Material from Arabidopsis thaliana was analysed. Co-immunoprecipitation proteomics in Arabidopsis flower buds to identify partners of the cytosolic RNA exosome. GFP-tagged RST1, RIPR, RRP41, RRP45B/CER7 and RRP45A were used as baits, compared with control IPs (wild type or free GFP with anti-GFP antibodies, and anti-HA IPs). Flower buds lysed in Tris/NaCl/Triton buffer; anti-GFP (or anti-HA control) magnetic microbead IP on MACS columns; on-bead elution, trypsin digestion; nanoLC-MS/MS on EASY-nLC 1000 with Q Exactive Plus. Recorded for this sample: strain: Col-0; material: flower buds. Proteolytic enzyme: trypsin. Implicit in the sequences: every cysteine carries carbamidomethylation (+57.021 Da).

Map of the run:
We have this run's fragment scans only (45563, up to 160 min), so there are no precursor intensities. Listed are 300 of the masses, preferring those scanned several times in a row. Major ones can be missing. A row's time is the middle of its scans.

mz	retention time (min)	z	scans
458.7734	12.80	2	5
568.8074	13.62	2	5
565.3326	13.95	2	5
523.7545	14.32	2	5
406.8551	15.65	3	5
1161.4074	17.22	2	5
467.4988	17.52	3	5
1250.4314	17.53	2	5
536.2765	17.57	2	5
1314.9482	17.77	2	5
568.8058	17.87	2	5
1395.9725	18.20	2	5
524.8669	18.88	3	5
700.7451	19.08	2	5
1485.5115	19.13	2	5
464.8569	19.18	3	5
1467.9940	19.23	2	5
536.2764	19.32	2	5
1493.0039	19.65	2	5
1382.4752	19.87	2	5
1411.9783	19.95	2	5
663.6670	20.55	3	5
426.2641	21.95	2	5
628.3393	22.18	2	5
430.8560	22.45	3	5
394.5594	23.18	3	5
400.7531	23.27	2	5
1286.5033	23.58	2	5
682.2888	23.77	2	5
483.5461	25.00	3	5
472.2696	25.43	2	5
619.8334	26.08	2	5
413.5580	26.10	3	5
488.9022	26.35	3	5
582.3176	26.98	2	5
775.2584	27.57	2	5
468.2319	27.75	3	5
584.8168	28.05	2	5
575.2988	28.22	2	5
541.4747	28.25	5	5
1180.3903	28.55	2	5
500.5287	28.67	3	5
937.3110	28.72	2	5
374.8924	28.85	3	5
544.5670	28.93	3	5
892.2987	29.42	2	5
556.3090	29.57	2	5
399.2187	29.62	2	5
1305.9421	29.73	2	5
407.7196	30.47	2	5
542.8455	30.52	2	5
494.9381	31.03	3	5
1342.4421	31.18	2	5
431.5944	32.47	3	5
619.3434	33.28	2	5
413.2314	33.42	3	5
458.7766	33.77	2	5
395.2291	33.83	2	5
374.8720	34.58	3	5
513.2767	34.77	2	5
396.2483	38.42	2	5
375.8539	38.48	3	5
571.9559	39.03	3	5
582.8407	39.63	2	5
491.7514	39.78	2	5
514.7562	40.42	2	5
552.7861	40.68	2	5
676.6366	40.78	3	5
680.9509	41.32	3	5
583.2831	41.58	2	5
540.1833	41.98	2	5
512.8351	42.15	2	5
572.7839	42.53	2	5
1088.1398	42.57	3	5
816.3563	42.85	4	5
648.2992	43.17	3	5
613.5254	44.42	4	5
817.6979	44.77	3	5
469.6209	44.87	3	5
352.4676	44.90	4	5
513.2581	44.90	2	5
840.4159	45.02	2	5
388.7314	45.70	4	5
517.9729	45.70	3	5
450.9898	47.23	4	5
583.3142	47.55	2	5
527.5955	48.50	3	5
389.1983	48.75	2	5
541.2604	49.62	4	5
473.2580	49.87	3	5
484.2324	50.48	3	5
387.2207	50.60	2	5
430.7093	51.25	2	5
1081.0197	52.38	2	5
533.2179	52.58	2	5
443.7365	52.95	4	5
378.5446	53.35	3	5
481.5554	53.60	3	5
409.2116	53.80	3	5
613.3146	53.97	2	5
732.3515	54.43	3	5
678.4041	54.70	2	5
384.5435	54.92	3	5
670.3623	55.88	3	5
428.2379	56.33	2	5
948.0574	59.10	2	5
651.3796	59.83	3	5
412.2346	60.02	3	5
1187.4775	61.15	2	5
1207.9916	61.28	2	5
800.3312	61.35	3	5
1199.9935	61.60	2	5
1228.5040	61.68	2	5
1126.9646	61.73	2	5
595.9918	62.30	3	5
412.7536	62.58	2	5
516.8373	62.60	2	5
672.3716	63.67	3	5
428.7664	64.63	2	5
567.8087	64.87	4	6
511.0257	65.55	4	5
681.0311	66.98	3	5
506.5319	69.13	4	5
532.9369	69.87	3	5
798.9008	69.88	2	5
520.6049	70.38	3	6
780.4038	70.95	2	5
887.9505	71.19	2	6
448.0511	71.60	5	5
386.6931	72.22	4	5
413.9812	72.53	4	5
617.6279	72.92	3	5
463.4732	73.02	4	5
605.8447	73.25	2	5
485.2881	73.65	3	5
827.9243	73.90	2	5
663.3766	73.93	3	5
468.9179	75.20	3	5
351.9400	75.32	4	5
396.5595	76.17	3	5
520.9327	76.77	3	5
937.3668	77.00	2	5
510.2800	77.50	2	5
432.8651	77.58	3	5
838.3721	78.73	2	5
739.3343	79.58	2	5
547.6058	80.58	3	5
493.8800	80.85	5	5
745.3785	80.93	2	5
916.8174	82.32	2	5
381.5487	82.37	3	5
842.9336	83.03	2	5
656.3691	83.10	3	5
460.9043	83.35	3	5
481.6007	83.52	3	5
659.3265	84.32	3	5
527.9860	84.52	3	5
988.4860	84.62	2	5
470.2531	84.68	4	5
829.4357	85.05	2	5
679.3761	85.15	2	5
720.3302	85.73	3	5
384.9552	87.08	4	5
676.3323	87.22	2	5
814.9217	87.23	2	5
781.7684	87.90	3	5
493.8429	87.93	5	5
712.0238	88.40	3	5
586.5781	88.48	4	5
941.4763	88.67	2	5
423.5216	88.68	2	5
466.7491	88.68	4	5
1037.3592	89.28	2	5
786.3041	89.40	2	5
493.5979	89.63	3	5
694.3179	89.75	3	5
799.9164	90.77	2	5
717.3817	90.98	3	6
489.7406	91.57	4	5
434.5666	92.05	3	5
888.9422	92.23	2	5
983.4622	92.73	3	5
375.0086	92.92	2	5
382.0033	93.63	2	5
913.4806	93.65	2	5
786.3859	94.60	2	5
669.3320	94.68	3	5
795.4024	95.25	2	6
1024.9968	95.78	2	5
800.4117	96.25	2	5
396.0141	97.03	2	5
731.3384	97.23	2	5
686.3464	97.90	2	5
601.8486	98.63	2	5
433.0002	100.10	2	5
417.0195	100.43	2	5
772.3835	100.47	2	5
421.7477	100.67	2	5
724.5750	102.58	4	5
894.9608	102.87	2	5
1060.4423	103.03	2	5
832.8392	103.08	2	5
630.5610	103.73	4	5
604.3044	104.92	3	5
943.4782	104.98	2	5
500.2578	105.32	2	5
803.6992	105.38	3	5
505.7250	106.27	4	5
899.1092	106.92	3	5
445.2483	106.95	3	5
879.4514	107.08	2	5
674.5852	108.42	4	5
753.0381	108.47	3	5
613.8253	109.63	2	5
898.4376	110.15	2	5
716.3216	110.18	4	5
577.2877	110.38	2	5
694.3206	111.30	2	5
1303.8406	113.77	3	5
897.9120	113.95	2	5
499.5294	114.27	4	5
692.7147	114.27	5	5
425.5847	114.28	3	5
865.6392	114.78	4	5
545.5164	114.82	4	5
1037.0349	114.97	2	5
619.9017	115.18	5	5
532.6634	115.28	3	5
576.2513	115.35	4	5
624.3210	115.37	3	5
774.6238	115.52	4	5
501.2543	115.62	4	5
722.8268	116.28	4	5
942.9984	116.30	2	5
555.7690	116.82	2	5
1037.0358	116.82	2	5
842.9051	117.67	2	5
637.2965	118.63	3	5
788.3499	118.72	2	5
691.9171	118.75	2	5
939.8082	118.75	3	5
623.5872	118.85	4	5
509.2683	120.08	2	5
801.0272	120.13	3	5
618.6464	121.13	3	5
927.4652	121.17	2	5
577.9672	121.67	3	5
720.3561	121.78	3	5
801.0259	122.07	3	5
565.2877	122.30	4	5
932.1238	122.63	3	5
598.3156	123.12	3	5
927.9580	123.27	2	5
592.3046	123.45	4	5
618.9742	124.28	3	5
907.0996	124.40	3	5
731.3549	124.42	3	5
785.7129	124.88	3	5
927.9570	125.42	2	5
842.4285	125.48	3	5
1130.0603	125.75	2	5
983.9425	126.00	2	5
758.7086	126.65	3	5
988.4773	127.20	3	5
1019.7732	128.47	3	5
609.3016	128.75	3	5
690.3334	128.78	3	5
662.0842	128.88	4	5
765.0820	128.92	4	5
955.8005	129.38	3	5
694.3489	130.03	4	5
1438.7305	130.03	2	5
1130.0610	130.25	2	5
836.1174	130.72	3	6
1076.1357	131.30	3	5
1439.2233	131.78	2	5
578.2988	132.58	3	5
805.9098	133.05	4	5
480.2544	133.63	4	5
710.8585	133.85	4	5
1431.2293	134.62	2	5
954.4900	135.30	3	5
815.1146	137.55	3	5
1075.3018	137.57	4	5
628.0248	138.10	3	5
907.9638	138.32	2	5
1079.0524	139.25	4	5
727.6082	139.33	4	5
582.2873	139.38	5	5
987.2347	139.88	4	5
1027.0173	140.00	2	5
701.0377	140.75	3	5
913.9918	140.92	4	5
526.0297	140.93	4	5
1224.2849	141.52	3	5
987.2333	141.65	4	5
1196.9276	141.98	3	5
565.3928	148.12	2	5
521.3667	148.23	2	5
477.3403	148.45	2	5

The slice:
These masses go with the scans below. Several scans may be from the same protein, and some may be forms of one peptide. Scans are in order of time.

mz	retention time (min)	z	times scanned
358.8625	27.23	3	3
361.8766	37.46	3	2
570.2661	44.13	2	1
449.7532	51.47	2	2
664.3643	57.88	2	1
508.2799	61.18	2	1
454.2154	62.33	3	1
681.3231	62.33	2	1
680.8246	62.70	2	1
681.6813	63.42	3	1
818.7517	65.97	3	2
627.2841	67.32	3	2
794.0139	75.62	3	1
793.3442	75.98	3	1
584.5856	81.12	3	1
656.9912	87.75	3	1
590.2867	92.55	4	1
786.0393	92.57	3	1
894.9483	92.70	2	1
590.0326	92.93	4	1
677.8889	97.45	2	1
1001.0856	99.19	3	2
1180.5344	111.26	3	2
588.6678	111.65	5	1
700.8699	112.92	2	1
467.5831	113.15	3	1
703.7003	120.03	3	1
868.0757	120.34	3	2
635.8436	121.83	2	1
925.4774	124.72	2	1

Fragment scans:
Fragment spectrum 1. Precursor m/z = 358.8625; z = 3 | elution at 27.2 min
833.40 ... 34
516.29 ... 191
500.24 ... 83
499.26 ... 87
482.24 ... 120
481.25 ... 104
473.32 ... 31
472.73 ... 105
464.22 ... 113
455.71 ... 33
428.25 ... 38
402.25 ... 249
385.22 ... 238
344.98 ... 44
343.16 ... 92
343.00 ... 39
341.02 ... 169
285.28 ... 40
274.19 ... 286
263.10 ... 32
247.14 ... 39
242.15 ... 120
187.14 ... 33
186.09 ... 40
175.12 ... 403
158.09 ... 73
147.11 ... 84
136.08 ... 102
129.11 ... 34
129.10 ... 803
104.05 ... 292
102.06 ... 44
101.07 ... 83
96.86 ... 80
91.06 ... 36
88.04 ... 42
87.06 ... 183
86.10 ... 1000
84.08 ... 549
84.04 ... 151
Putative peptide: IKGEMNQVR
Reliability: firm
Protein: Vesicle-associated membrane protein 711 (VAMP711, O49377) (or a close relative)
What each peak is:
y1: 175.12
y2: 274.19
y3: 402.25
y4: 516.29
y7: 833.40
y8^2: 481.25
b4: 428.25
y1-NH3: 158.09
y3-NH3: 385.22
y4-NH3: 499.26
y8-NH3^2: 472.73
immonium E-H2O: 84.04
immonium K-NH3: 84.08
immonium L/I: 86.10
immonium N: 87.06
immonium Q: 101.07
immonium E: 102.06
immonium M: 104.05

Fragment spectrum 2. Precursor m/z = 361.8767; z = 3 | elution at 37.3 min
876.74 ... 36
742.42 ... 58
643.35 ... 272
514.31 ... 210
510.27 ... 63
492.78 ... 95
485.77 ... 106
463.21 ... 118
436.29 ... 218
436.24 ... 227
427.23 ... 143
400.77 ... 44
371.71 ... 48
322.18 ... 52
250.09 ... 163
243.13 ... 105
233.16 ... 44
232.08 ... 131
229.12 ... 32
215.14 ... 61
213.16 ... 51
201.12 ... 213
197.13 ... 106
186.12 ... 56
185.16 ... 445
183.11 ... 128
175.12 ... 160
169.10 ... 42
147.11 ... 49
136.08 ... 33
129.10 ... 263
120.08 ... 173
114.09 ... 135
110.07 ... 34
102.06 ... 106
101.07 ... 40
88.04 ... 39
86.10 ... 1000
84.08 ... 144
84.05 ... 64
Putative peptide: VIEVEGPRGK
Reliability: firm
Protein: Large ribosomal subunit protein uL6z/uL6y (RPL9B, P49209) (or a close relative)
What each peak is:
y1: 147.11
y5: 514.31
y6: 643.35
y6^2: 322.18
y7: 742.42
y7^2: 371.71
y8^2: 436.24
y9^2: 492.78
b2: 213.16
y1-H2O: 129.10
y2-H2O: 186.12
y8-H2O^2: 427.23
a2: 185.16
EV-CO internal: 201.12
IE-CO internal: 215.14
EV internal: 229.12
IE internal: 243.13
immonium E-H2O: 84.05
immonium K-NH3: 84.08
immonium L/I: 86.10
immonium E: 102.06

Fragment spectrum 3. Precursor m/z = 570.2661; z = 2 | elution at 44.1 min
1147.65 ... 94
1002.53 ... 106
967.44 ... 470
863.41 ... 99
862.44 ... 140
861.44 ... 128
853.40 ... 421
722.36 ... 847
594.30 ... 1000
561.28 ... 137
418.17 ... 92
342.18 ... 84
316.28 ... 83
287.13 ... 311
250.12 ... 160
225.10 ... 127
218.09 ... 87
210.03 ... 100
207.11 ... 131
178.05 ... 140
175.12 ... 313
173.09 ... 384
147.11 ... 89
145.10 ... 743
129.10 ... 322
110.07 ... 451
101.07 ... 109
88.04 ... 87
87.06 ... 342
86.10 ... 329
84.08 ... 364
Putative peptide: TANMQGNTFR
Reliability: firm
Protein: Vesicle-associated membrane protein 711 (VAMP711, O49377) (or a close relative)
What each peak is:
y1: 175.12
y5: 594.30
y6: 722.36
y7: 853.40
y8: 967.44
b2: 173.09
b3: 287.13
b4: 418.17
a2: 145.10
immonium N: 87.06
immonium Q: 101.07

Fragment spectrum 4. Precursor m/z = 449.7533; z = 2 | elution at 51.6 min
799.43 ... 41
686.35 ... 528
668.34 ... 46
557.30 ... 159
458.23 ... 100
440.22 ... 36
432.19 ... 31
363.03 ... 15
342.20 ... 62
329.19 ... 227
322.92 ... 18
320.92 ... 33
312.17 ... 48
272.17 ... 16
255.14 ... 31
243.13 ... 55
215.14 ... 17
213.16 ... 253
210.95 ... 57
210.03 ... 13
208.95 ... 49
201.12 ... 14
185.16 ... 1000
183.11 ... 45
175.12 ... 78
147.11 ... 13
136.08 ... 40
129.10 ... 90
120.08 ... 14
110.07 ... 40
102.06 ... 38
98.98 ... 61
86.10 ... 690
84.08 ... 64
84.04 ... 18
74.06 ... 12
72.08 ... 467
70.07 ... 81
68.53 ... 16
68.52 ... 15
Against scan 2, this peptide measures about 185.12 Da lighter. Shared peaks include scan 2's b2. Moved by the same mass: scan 2's y5 to 329.19 (y3 here), y6 to 458.23 (y4 here), y7 to 557.30 (y5 here).
Putative peptide: VIEVEGPR
Reliability: firm
Protein: Large ribosomal subunit protein uL6z/uL6y (RPL9B, P49209) (or a close relative)
What each peak is:
y1: 175.12
y2: 272.17
y3: 329.19
y4: 458.23
y5: 557.30
y6: 686.35
y7: 799.43
b2: 213.16
b3: 342.20
y2-NH3: 255.14
y3-NH3: 312.17
y4-H2O: 440.22
y6-H2O: 668.34
a2: 185.16
IE-CO internal: 215.14
IE internal: 243.13
immonium P: 70.07
immonium V: 72.08
immonium E-H2O: 84.04
immonium L/I: 86.10
immonium E: 102.06

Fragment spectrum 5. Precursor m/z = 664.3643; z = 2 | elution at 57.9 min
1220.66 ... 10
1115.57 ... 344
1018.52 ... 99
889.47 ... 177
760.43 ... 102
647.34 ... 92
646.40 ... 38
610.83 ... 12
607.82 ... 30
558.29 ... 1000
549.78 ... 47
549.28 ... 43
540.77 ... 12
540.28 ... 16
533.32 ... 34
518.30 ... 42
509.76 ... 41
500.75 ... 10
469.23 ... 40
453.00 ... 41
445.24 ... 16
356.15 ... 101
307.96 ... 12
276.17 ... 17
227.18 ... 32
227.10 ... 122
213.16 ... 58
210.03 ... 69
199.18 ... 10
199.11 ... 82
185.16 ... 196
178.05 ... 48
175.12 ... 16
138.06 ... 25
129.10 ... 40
Putative peptide: LVPEEIENKTR
Reliability: firm
Protein: Peroxisomal 2,4-dienoyl-CoA reductase [(3E)-enoyl-CoA-producing] (At3g12800, Q9LTV6)
What each peak is:
y1: 175.12
y2: 276.17
y4: 518.30
y5: 647.34
y6: 760.43
y7: 889.47
y7^2: 445.24
y8: 1018.52
y8^2: 509.76
y9: 1115.57
y9^2: 558.29
y10^2: 607.82
b2: 213.16
y9-H2O^2: 549.28
y9-NH3^2: 549.78
a2: 185.16
PE-CO internal: 199.11
PE internal: 227.10
PEE internal: 356.15
PEEI internal: 469.23

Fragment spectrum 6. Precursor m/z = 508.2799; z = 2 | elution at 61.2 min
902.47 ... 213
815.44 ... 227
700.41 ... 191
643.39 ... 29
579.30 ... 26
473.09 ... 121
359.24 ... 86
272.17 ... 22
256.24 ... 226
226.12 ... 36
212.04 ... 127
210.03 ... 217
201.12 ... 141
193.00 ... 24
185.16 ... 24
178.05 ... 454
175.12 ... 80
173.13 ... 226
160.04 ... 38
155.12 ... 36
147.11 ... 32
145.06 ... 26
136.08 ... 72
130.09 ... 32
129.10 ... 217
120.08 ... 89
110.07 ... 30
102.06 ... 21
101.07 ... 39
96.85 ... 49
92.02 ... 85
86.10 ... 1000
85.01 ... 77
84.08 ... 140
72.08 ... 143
Putative peptide: LSDGGNIALR
Reliability: firm
Protein: Putative kinase-like protein TMKL1 (TMKL1, P33543)
What each peak is:
y1: 175.12
y3: 359.24
y6: 643.39
y7: 700.41
y8: 815.44
y9: 902.47
b2: 201.12
a2: 173.13
immonium L/I: 86.10

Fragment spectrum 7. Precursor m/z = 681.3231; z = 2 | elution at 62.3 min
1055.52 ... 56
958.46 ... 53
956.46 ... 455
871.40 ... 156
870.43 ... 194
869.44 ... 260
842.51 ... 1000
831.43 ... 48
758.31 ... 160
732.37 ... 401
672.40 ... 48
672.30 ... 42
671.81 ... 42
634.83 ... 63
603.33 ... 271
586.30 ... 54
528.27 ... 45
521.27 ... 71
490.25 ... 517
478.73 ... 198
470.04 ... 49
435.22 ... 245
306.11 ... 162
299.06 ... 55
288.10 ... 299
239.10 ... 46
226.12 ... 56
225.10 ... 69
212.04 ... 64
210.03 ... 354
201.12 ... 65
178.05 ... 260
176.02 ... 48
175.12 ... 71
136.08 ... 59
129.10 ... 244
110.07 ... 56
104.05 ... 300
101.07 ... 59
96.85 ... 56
Putative peptide: SSMVSHEIPMSR isolated at M+1
Reliability: firm
Protein: Amino acid transporter AVT1C (AVT1C, F4IUW3)
What each peak is:
y1: 175.12
y4: 490.25
y5: 603.33
y6: 732.37
y7: 869.44
y7^2: 435.22
y8: 956.46
y8^2: 478.73
y9: 1055.52
y9^2: 528.27
b3: 306.11
b7: 758.31
b8: 871.40
y5-NH3: 586.30
b3-H2O: 288.10
precursor-H2O^2: 671.81
SH internal: 225.10
immonium M: 104.05
immonium H: 110.07

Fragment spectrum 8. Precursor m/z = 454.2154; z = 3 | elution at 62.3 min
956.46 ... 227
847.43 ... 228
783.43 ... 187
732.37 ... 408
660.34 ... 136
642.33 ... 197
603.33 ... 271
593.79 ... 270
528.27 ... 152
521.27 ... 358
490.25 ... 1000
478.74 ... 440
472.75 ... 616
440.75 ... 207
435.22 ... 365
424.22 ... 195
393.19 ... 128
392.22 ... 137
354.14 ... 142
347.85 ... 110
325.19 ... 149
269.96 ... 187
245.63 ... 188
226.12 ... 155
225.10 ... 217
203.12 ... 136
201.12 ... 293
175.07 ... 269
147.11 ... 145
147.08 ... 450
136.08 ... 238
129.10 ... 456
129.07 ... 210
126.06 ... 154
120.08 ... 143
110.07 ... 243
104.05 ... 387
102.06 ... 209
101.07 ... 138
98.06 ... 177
Putative peptide: SSMVSHEIPMSR
Reliability: firm
Protein: Amino acid transporter AVT1C (AVT1C, F4IUW3)
What each peak is:
y3: 393.19
y4: 490.25
y4^2: 245.63
y5: 603.33
y6: 732.37
y7^2: 435.22
y8: 956.46
y8^2: 478.74
y9^2: 528.27
y10^2: 593.79
b2: 175.07
a2: 147.08
SH internal: 225.10
SHE internal: 354.14
immonium E: 102.06
immonium M: 104.05
immonium H: 110.07

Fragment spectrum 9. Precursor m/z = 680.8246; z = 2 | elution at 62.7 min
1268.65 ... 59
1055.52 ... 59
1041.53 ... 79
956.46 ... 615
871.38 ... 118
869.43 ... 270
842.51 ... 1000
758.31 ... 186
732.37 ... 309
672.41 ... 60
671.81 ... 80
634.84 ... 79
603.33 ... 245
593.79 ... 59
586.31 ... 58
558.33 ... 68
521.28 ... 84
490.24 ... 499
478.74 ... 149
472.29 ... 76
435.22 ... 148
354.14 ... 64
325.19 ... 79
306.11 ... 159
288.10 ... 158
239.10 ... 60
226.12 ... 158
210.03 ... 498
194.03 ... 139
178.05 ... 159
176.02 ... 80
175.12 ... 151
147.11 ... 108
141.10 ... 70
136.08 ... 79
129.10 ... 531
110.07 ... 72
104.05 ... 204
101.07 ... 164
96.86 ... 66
The same neutral mass as scan 8, at another charge and at about the same time. The peaks in common include that scan's y4, y5, y6, y7^2, y8, y8^2 and y10^2.
Putative peptide: SSMVSHEIPMSR
Reliability: firm
Protein: Amino acid transporter AVT1C (AVT1C, F4IUW3)
What each peak is:
y1: 175.12
y4: 490.24
y5: 603.33
y6: 732.37
y7: 869.43
y7^2: 435.22
y8: 956.46
y8^2: 478.74
y10^2: 593.79
b3: 306.11
b7: 758.31
b3-H2O: 288.10
SHE internal: 354.14
immonium M: 104.05
immonium H: 110.07

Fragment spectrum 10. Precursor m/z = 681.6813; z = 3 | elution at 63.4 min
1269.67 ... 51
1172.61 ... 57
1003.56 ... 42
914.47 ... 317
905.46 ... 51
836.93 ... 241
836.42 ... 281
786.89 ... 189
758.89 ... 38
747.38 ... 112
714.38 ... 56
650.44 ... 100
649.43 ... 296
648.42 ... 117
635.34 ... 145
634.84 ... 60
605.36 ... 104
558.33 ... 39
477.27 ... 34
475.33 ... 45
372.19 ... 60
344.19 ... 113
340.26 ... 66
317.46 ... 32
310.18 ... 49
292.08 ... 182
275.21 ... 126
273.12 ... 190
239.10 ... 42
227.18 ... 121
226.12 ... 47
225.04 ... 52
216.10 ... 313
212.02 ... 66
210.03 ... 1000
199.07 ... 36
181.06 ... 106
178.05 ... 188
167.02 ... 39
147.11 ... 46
Putative peptide: SQGVVGSQQHDNVGLFDKK
Reliability: good
Protein: Uncharacterized protein AT4g20720 (F21C20.70, Q9SVH5)
What each peak is:
y1: 147.11
y2: 275.21
y10: 1172.61
y14^2: 786.89
y15^2: 836.42
y17^2: 914.47
b2: 216.10
b3: 273.12
b4: 372.19
y17-H2O^2: 905.46
b2-NH3: 199.07
a4: 344.19

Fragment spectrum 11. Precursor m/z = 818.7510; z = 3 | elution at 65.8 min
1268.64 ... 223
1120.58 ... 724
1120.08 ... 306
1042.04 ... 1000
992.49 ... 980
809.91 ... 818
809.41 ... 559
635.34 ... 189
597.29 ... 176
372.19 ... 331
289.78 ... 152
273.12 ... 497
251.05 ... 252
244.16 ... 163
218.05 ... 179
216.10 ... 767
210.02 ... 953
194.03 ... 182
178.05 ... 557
Compared with scan 10, this peptide measures about 411.21 Da heavier. Recurring here: scan 10's b2, b3 and b4. Shifted by that mass, divided by the ion's charge: scan 10's y14^2 to 992.49 (y18^2 here), y15^2 to 1042.04 (y19^2 here), y17^2 to 1120.08 (y21^2 here).
Putative peptide: SQGVVGSQQHDNVGLFDKKDAPK
Reliability: tentative
Protein: Uncharacterized protein AT4g20720 (F21C20.70, Q9SVH5), if the peptide is right
What each peak is:
y2: 244.16
y18^2: 992.49
y19^2: 1042.04
y21^2: 1120.08
b2: 216.10
b3: 273.12
b4: 372.19
b7-H2O: 597.29
y21^2 13C: 1120.58

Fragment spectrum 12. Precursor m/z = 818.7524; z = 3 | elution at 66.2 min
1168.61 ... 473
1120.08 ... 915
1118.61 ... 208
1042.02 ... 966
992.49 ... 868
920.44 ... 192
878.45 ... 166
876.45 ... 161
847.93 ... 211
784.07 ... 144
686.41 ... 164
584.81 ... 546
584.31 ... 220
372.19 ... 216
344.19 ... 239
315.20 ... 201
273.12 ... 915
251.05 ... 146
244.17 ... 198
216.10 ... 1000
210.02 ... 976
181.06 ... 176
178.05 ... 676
Compared with scan 10, the neutral mass is about 411.21 Da heavier. Shared peaks include that scan's b2, b3 and b4. Moved by the same mass, divided by the ion's charge: that scan's y2 to 686.41 (y6 here), y14^2 to 992.49 (y18^2 here), y15^2 to 1042.02 (y19^2 here), y17^2 to 1120.08 (y21^2 here).
Putative peptide: SQGVVGSQQHDNVGLFDKKDAPK
Reliability: good
Protein: Uncharacterized protein AT4g20720 (F21C20.70, Q9SVH5)
What each peak is:
y2: 244.17
y3: 315.20
y6: 686.41
y10: 1118.61
y18^2: 992.49
y19^2: 1042.02
y21^2: 1120.08
b2: 216.10
b3: 273.12
b4: 372.19
y15-NH3^2: 847.93
a4: 344.19

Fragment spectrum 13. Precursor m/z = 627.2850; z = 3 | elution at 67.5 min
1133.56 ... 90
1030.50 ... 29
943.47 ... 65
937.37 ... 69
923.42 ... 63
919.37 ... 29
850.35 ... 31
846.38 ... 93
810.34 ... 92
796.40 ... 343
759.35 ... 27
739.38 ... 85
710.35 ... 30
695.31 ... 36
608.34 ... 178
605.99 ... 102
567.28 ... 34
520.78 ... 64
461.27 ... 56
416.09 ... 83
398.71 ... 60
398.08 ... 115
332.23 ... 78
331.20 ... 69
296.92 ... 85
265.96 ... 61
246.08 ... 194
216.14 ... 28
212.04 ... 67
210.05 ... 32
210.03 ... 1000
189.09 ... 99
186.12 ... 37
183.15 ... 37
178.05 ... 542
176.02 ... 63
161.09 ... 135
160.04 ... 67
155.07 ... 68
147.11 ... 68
Putative peptide: TSSSKDDESFGMFEGKK
Reliability: firm
Protein: Uncharacterized protein AT4g20720 (F21C20.70, Q9SVH5)
What each peak is:
y1: 147.11
y3: 332.23
y4: 461.27
y5: 608.34
y6: 739.38
y7: 796.40
y7^2: 398.71
y8: 943.47
y9: 1030.50
y12^2: 695.31
y13^2: 759.35
y15^2: 846.38
b2: 189.09
b8: 850.35
b9: 937.37
b9-H2O: 919.37
a2: 161.09

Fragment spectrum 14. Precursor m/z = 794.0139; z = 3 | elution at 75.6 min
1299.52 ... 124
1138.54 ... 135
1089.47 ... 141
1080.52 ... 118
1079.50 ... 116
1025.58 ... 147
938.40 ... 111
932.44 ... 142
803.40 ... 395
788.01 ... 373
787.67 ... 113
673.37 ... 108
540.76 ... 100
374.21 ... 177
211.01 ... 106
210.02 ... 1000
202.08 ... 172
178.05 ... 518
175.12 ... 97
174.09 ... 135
Putative peptide: NSSSKEDESFGMFEGKEDAQR isolated at M+2
Reliability: good
Protein: Uncharacterized protein AT4g20720 (F21C20.70, Q9SVH5)
What each peak is:
y1: 175.12
y3: 374.21
y7: 803.40
y8: 932.44
y9: 1079.50
b2: 202.08
b12: 1299.52
a2: 174.09
precursor-NH3^3: 787.67
precursor-NH3^3 13C: 788.01

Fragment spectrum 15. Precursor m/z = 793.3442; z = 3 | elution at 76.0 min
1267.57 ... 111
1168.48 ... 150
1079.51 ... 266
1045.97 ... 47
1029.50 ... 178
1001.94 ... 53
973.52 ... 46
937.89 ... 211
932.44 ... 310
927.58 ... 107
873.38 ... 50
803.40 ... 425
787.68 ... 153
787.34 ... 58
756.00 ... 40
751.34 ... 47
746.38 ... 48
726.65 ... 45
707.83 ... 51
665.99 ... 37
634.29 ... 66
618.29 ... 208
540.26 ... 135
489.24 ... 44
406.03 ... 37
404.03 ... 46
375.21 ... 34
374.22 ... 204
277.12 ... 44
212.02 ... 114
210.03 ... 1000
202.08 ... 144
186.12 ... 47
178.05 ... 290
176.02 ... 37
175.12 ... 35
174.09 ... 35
Putative peptide: NSSSKEDESFGMFEGKEDAQR
Reliability: firm
Protein: Uncharacterized protein AT4g20720 (F21C20.70, Q9SVH5)
What each peak is:
y1: 175.12
y3: 374.22
y4: 489.24
y5: 618.29
y6: 746.38
y7: 803.40
y8: 932.44
y9: 1079.51
y9^2: 540.26
y11: 1267.57
y11^2: 634.29
y12^2: 707.83
y13^2: 751.34
y15^2: 873.38
y16^2: 937.89
y17^2: 1001.94
b2: 202.08
b11: 1168.48
a2: 174.09
precursor-H2O^3: 787.34
precursor-NH3^3: 787.68
GK internal: 186.12
FE internal: 277.12

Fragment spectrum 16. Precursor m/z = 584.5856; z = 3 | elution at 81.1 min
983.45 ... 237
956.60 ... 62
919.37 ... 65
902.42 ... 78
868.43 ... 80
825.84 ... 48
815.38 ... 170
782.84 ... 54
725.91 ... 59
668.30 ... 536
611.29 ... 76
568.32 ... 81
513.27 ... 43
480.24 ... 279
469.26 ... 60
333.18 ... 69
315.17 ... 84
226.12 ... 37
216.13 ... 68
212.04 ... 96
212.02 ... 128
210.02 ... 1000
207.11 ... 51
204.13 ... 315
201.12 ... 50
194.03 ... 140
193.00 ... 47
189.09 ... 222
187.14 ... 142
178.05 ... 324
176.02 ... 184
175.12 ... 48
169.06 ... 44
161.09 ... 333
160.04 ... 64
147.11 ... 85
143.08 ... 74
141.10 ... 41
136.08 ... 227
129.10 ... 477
Compared with scan 13, this peptide measures about 128.10 Da lighter. Recurring here: scan 13's b2 and y1. Shifted by that mass: scan 13's y3 to 204.13 (y2 here), y4 to 333.18 (y3 here), y5 to 480.24 (y4 here), y6 to 611.29 (y5 here), y7 to 668.30 (y6 here).
Putative peptide: TSSSKDDESFGMFEGK
Reliability: firm
Protein: Uncharacterized protein AT4g20720 (F21C20.70, Q9SVH5)
What each peak is:
y1: 147.11
y2: 204.13
y3: 333.18
y4: 480.24
y5: 611.29
y6: 668.30
y7: 815.38
b2: 189.09
y1-H2O: 129.10
y3-H2O: 315.17
b9-H2O: 919.37
a2: 161.09

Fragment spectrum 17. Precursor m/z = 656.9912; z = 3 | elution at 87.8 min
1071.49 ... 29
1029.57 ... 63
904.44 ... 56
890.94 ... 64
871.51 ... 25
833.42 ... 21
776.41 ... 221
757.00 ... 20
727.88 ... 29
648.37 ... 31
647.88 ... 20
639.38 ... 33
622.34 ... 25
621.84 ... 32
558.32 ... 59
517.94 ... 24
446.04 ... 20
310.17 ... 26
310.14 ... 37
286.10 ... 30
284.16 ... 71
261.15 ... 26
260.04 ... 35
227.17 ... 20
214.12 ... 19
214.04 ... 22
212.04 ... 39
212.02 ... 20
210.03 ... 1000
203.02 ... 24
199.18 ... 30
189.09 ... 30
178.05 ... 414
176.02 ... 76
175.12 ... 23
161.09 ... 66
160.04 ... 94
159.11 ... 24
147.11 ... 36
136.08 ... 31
Putative peptide: TSDNPPDPIKFTSTSAYK
Reliability: good
Protein: Uncharacterized protein AT4g20720 (F21C20.70, Q9SVH5)
What each peak is:
y1: 147.11
y2: 310.17
y8: 904.44
y11^2: 621.84
y13^2: 727.88
y14^2: 776.41
y15^2: 833.42
y16^2: 890.94
b2: 189.09
b3-H2O: 286.10
a2: 161.09
PPD internal: 310.14
PPDPIK internal: 648.37
immonium Y: 136.08

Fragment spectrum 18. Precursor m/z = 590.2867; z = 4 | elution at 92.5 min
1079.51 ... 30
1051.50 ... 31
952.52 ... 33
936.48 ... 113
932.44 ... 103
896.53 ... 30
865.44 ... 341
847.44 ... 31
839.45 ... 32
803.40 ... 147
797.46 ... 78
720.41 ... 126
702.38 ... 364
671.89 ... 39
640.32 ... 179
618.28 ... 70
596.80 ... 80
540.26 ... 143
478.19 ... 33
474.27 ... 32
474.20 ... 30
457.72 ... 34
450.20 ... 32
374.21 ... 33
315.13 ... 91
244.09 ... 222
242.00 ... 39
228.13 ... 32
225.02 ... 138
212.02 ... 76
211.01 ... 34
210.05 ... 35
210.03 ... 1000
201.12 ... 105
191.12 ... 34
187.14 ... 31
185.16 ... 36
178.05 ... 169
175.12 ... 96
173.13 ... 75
Putative peptide: NSFKEDENLSLFEGKEDAQR isolated at M+2
Reliability: good
Protein: Uncharacterized protein AT4g20720 (F21C20.70, Q9SVH5)
What each peak is:
y1: 175.12
y3: 374.21
y5: 618.28
y7: 803.40
y8: 932.44
y9: 1079.51
y9^2: 540.26
y10^2: 596.80
y11^2: 640.32
y8-H2O^2: 457.72
b8-NH3^2: 474.20
DAQ internal: 315.13

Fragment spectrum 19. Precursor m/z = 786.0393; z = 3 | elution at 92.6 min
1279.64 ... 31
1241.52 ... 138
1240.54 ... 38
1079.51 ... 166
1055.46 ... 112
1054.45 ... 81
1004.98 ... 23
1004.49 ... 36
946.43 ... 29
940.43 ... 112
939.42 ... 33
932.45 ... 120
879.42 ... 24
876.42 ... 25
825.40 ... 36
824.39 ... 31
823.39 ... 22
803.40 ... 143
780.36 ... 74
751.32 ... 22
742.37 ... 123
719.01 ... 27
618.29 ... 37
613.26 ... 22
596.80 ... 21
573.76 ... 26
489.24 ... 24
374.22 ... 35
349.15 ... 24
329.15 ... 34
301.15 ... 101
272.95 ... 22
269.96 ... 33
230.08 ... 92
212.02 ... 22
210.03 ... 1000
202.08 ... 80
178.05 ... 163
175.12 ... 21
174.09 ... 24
Putative peptide: NSFKEDENLSLFEGKEDAQR
Reliability: firm
Protein: Uncharacterized protein AT4g20720 (F21C20.70, Q9SVH5)
What each peak is:
y1: 175.12
y3: 374.22
y4: 489.24
y5: 618.29
y7: 803.40
y8: 932.45
y9: 1079.51
y10^2: 596.80
y11: 1279.64
y16^2: 940.43
y17^2: 1004.49
y18^3: 719.01
b2: 202.08
b3: 349.15
b10-H2O^2: 573.76
a2: 174.09
precursor-NH3^3: 780.36

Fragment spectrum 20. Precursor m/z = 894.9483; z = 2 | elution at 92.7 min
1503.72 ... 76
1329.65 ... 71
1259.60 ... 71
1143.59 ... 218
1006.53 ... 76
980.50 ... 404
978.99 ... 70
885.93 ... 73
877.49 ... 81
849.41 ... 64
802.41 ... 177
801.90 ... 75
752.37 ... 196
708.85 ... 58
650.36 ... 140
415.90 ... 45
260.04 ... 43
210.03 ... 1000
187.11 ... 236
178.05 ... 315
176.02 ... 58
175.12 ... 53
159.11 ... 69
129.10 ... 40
Putative peptide: SVVSSGEHENLSLFAGR
Reliability: firm
Protein: Uncharacterized protein AT4g20720 (F21C20.70, Q9SVH5)
What each peak is:
y1: 175.12
y6: 650.36
y8: 877.49
y9: 1006.53
y10: 1143.59
y12: 1329.65
y13^2: 708.85
y14: 1503.72
y14^2: 752.37
y15^2: 801.90
b2: 187.11
a2: 159.11
precursor-H2O^2: 885.93

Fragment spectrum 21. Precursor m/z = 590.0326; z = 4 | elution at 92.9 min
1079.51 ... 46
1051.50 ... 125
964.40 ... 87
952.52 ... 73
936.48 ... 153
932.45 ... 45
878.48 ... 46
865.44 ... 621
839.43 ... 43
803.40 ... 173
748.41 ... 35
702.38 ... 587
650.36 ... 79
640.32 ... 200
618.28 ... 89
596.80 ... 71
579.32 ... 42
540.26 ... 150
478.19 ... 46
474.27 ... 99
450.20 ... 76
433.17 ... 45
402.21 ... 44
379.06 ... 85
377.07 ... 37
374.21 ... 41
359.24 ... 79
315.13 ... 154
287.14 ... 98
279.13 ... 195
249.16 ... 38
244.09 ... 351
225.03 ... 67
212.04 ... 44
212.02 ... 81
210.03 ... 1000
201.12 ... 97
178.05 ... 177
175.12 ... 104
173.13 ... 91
Putative peptide: NSFKEDENLSLFEGKEDAQR isolated at M+1
Reliability: good
Protein: Uncharacterized protein AT4g20720 (F21C20.70, Q9SVH5)
What each peak is:
y1: 175.12
y3: 374.21
y5: 618.28
y7: 803.40
y7^2: 402.21
y9: 1079.51
y9^2: 540.26
y10^2: 596.80
y11^2: 640.32
b8: 964.40

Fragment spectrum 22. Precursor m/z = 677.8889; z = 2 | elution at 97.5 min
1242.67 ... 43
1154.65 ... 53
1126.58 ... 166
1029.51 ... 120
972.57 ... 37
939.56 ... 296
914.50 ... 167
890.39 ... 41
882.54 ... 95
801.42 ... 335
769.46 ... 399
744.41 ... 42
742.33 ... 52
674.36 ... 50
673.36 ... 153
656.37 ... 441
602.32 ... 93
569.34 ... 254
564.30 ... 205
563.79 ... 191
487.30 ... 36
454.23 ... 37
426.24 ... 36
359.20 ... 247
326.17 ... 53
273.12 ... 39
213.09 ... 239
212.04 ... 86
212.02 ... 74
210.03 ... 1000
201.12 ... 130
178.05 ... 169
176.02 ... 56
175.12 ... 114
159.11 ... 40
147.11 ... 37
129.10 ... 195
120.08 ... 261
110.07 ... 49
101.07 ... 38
Putative peptide: LSSQGLLSPIPSR
Reliability: firm
Protein: Amino acid transporter AVT1C (AVT1C, F4IUW3)
What each peak is:
y1: 175.12
y3: 359.20
y5: 569.34
y6: 656.37
y7: 769.46
y8: 882.54
y9: 939.56
y11: 1154.65
b2: 201.12
SQG internal: 273.12
immonium Q: 101.07
Probably co-isolated: AGVPDLGAAQDLAR [z=2] - y5 602.32, y6 673.36, y8 801.42, y9 914.50, y11 1126.58

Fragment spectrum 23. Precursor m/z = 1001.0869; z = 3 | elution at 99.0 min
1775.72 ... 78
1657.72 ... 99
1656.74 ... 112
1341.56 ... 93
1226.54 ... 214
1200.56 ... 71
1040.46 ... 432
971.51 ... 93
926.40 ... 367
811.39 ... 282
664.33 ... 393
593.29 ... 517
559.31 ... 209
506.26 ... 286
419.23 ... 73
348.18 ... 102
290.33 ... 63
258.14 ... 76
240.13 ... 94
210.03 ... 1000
Putative peptide: SIEKTPTDVNDDDDDDWNDFASSANSK
Reliability: good
Protein: Uncharacterized protein AT4g20720 (F21C20.70, Q9SVH5)
What each peak is:
y3: 348.18
y4: 419.23
y5: 506.26
y6: 593.29
y7: 664.33
y8: 811.39
y10: 1040.46
y11: 1226.54
y12: 1341.56
b5: 559.31
b9: 971.51
b16: 1775.72
EK-H2O internal: 240.13
EK internal: 258.14

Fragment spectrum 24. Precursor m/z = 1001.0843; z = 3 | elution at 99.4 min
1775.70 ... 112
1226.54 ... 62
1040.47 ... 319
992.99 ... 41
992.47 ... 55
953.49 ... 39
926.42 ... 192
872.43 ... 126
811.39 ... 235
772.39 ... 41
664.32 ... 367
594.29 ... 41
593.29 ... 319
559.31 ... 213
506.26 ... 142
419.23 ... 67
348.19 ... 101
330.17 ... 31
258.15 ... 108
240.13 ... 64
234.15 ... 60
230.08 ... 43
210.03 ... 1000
Same precursor as scan 23 and at about the same time. Recurring here: that scan's y3, y4, y5, y6, y7, y8, y10 and y11.
Putative peptide: SIEKTPTDVNDDDDDDWNDFASSANSK
Reliability: firm
Protein: Uncharacterized protein AT4g20720 (F21C20.70, Q9SVH5)
What each peak is:
y2: 234.15
y3: 348.19
y4: 419.23
y5: 506.26
y6: 593.29
y7: 664.32
y8: 811.39
y9: 926.42
y10: 1040.47
y11: 1226.54
b3: 330.17
b5: 559.31
b8: 872.43
b16: 1775.70
b9-H2O: 953.49
ND internal: 230.08
EK-H2O internal: 240.13
EK internal: 258.15

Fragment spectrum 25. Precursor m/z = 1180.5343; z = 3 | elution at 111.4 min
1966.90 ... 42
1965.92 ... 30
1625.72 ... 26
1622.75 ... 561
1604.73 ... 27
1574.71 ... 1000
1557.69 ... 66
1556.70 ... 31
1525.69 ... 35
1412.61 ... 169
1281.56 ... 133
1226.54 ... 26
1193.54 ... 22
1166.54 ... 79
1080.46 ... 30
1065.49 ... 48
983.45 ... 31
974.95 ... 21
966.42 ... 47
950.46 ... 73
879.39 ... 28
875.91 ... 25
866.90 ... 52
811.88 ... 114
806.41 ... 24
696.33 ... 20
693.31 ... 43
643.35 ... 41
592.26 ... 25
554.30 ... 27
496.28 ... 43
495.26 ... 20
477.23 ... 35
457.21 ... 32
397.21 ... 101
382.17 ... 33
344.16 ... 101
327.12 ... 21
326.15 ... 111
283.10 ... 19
Putative peptide: unidentified

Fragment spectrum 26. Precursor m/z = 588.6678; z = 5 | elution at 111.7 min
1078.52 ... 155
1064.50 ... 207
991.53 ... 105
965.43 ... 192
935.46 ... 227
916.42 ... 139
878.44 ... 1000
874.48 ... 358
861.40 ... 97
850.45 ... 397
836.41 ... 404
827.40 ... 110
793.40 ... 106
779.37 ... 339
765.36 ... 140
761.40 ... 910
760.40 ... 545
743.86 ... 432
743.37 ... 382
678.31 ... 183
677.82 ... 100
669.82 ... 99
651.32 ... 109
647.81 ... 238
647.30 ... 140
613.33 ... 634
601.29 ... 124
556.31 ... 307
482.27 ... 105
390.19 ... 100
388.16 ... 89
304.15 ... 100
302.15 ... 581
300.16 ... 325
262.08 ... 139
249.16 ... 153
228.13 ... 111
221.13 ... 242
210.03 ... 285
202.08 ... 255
Putative peptide: SNWEAGNTFTCSVFHEGLHNHHTEK
Reliability: tentative
What each peak is:
y5: 651.32
y6: 765.36
y10^2: 601.29
y11^2: 669.82
y12^2: 743.37
y14^2: 836.41
y15^2: 916.42
b2: 202.08
b3: 388.16
y14-H2O^2: 827.40

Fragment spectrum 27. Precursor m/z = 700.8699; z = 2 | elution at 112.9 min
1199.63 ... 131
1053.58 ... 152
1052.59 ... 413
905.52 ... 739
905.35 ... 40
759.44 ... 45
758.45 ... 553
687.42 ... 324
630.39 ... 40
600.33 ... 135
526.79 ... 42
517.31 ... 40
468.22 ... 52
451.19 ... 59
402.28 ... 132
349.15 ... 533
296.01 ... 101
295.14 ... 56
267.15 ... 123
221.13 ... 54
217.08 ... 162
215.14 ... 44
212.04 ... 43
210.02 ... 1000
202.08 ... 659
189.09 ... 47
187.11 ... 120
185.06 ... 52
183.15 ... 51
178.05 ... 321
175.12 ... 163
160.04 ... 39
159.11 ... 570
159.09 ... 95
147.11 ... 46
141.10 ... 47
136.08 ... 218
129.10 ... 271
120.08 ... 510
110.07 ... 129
Putative peptide: SNFFFAGIDKVR
Reliability: firm
Protein: 3-hydroxyacyl-[acyl-carrier-protein] dehydratase (At5g10160, Q9LX13)
What each peak is:
y1: 175.12
y3: 402.28
y4: 517.31
y5: 630.39
y6: 687.42
y7: 758.45
y8: 905.52
y9: 1052.59
y9^2: 526.79
y10^2: 600.33
b2: 202.08
b3: 349.15
b2-NH3: 185.06
FF-CO internal: 267.15
FF internal: 295.14
immonium F: 120.08

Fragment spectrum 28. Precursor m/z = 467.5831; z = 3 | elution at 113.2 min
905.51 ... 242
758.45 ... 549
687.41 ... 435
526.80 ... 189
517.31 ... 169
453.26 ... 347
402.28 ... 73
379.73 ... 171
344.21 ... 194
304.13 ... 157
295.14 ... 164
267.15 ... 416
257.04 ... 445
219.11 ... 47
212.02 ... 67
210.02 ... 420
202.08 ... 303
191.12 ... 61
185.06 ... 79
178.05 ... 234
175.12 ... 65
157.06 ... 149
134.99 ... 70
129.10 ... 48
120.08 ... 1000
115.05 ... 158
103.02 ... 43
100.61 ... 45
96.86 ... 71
The same neutral mass as scan 27, in a different charge state and at about the same time. Recurring here: scan 27's b2, y1, y3, y4, y6, y7, y8 and y9^2.
Putative peptide: SNFFFAGIDKVR
Reliability: firm
Protein: 3-hydroxyacyl-[acyl-carrier-protein] dehydratase (At5g10160, Q9LX13)
What each peak is:
y1: 175.12
y3: 402.28
y4: 517.31
y6: 687.41
y6^2: 344.21
y7: 758.45
y7^2: 379.73
y8: 905.51
y8^2: 453.26
y9^2: 526.80
b2: 202.08
b2-NH3: 185.06
FA-CO internal: 191.12
FA internal: 219.11
FF-CO internal: 267.15
FF internal: 295.14
immonium F: 120.08

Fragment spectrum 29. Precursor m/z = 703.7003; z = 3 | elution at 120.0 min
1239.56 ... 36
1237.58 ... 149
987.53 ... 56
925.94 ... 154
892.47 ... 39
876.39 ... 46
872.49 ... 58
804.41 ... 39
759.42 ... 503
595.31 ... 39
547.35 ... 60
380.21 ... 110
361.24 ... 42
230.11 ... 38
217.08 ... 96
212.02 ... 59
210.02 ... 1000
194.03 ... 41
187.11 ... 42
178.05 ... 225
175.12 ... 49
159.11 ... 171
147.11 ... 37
Putative peptide: MKTILSSETMDIPDSVTIK
Reliability: good
Protein: Large ribosomal subunit protein uL6z/uL6y (RPL9B, P49209)
What each peak is:
y1: 147.11
y3: 361.24
y5: 547.35
y7: 759.42
y7^2: 380.21
y9: 987.53
b11: 1237.58

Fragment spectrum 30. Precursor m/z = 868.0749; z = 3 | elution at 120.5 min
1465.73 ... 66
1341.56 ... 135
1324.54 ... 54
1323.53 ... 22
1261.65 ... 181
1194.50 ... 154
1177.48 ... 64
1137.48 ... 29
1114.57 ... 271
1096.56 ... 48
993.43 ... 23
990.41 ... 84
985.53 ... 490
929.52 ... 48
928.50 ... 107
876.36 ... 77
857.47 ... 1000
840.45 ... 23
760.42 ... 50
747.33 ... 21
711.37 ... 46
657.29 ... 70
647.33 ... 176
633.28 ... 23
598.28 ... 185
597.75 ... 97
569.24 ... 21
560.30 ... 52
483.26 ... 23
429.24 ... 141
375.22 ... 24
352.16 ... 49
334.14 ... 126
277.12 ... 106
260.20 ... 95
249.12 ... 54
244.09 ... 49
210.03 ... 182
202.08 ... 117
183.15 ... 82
Putative peptide: NSSSKENENFGFFEGAPLSNADLK
Reliability: firm
Protein: Uncharacterized protein AT4g20720 (F21C20.70, Q9SVH5)
What each peak is:
y2: 260.20
y3: 375.22
y5: 560.30
y6: 647.33
y7: 760.42
y8: 857.47
y8^2: 429.24
y9: 928.50
y10: 985.53
y11: 1114.57
y12: 1261.65
y14: 1465.73
b2: 202.08
b6: 633.28
b7: 747.33
b8: 876.36
b9: 990.41
b10: 1137.48
b10^2: 569.24
b11: 1194.50
b11^2: 597.75
b12: 1341.56
y8-NH3: 840.45
y11-H2O: 1096.56
b11-NH3: 1177.48
b12-NH3: 1324.54
EN internal: 244.09
FE-CO internal: 249.12
FE internal: 277.12
FEG internal: 334.14
FGF internal: 352.16
PLSNA internal: 483.26
PLSNAD internal: 598.28

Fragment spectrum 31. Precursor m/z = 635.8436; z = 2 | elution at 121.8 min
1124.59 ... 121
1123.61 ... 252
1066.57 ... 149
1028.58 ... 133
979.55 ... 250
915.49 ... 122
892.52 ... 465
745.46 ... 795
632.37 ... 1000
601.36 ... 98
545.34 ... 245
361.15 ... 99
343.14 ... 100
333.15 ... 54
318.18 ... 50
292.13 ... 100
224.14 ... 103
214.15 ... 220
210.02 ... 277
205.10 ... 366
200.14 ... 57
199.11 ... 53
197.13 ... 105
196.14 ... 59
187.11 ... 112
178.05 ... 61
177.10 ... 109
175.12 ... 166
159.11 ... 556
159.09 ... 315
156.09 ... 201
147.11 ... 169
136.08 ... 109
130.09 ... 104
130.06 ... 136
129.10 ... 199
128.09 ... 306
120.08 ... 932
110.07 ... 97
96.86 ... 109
Putative peptide: FGSSFLSSGLIR
Reliability: firm
Protein: Amino acid transporter AVT1C (AVT1C, F4IUW3)
What each peak is:
y1: 175.12
y5: 545.34
y6: 632.37
y7: 745.46
y8: 892.52
y9: 979.55
y11: 1123.61
b2: 205.10
b3: 292.13
b4-H2O: 361.15
a2: 177.10
immonium F: 120.08

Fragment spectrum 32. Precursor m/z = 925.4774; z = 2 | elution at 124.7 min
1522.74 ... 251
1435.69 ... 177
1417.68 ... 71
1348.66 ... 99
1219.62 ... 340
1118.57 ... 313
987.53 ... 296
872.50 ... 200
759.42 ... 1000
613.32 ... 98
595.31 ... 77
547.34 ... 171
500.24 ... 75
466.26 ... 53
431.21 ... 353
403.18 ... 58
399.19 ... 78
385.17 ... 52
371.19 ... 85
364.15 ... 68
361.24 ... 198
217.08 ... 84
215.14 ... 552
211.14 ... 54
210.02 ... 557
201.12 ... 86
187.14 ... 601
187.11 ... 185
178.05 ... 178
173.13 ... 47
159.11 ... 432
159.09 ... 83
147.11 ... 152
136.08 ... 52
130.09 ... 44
Compared with scan 29, this peptide measures about 259.14 Da lighter. Shared peaks include that scan's y1, y3, y5, y7 and y9.
Putative peptide: TILSSETMDIPDSVTIK
Reliability: firm
Protein: Large ribosomal subunit protein uL6z/uL6y (RPL9B, P49209)
What each peak is:
y1: 147.11
y3: 361.24
y5: 547.34
y7: 759.42
y8: 872.50
y9: 987.53
y10: 1118.57
y11: 1219.62
y12: 1348.66
y13: 1435.69
y14: 1522.74
b2: 215.14
y1-NH3: 130.09
y13-H2O: 1417.68
b6-H2O: 613.32
a2: 187.14
SV-CO internal: 159.11
LS-CO internal: 173.13
SV internal: 187.11
LS internal: 201.12
IP internal: 211.14
SE internal: 217.08
DSVT internal: 403.18
PDSVT internal: 500.24

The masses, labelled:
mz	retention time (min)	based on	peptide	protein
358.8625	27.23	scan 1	IKGEMNQVR	VAMP711 (or a close relative)
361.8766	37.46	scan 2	VIEVEGPRGK	RPL9B (or a close relative)
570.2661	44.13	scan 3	TANMQGNTFR	VAMP711 (or a close relative)
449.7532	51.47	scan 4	VIEVEGPR	RPL9B (or a close relative)
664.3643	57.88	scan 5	LVPEEIENKTR	At3g12800
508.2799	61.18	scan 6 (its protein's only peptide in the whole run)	LSDGGNIALR	TMKL1 (rests on one peptide)
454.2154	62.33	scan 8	SSMVSHEIPMSR	AVT1C
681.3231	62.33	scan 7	SSMVSHEIPMSR isolated at M+1	AVT1C
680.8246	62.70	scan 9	SSMVSHEIPMSR	AVT1C
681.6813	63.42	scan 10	SQGVVGSQQHDNVGLFDKK	F21C20.70
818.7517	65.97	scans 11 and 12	SQGVVGSQQHDNVGLFDKKDAPK	F21C20.70
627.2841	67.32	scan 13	TSSSKDDESFGMFEGKK	F21C20.70
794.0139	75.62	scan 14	NSSSKEDESFGMFEGKEDAQR isolated at M+2	F21C20.70
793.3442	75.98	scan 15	NSSSKEDESFGMFEGKEDAQR	F21C20.70
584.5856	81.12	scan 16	TSSSKDDESFGMFEGK	F21C20.70
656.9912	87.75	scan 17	TSDNPPDPIKFTSTSAYK	F21C20.70
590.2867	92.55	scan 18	NSFKEDENLSLFEGKEDAQR isolated at M+2	F21C20.70
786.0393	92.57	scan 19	NSFKEDENLSLFEGKEDAQR	F21C20.70
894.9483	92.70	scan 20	SVVSSGEHENLSLFAGR	F21C20.70
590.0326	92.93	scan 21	NSFKEDENLSLFEGKEDAQR isolated at M+1	F21C20.70
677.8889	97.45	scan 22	LSSQGLLSPIPSR	AVT1C
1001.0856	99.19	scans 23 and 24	SIEKTPTDVNDDDDDDWNDFASSANSK	F21C20.70
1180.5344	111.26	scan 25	unlabelled	-
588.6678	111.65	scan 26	SNWEAGNTFTCSVFHEGLHNHHTEK (only a guess)	-
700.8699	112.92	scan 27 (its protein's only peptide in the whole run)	SNFFFAGIDKVR	3-hydroxyacyl-[acyl-carrier-protein] dehydratase (Q9LX13) (rests on one peptide)
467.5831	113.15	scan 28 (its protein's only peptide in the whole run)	SNFFFAGIDKVR	3-hydroxyacyl-[acyl-carrier-protein] dehydratase (Q9LX13) (rests on one peptide)
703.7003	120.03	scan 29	MKTILSSETMDIPDSVTIK	RPL9B
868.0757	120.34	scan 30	NSSSKENENFGFFEGAPLSNADLK	F21C20.70
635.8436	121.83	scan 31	FGSSFLSSGLIR	AVT1C
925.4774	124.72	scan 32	TILSSETMDIPDSVTIK	RPL9B

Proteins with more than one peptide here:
- Scans 1 and 3: 2 peptides of Vesicle-associated membrane protein 711 (VAMP711, O49377). These scans cover residues 130-138 and 162-171 of its 219 residues. Each could also come from a close relative.
- Scans 2, 4, 29 and 32: 4 peptides of Large ribosomal subunit protein uL6z/uL6y (RPL9B, P49209). These scans cover residues 1-19 and 24-33 of its 194 residues. 2 of the peptides could also come from a close relative.
- Scans 7, 8, 9, 22 and 31: 3 peptides of Amino acid transporter AVT1C (AVT1C, F4IUW3). These scans cover residues 85-96, 125-137 and 147-158 of its 550 residues.
- Scans 10, 12, 13, 14, 15, 16, 17, 18, 19, 20, 21, 23, 24 and 30: 10 peptides of Uncharacterized protein AT4g20720 (F21C20.70, Q9SVH5). These scans cover residues 110-127, 242-281, 305-324, 345-361, 366-410 and 538-564 of its 758 residues. Scan 11 may belong here too.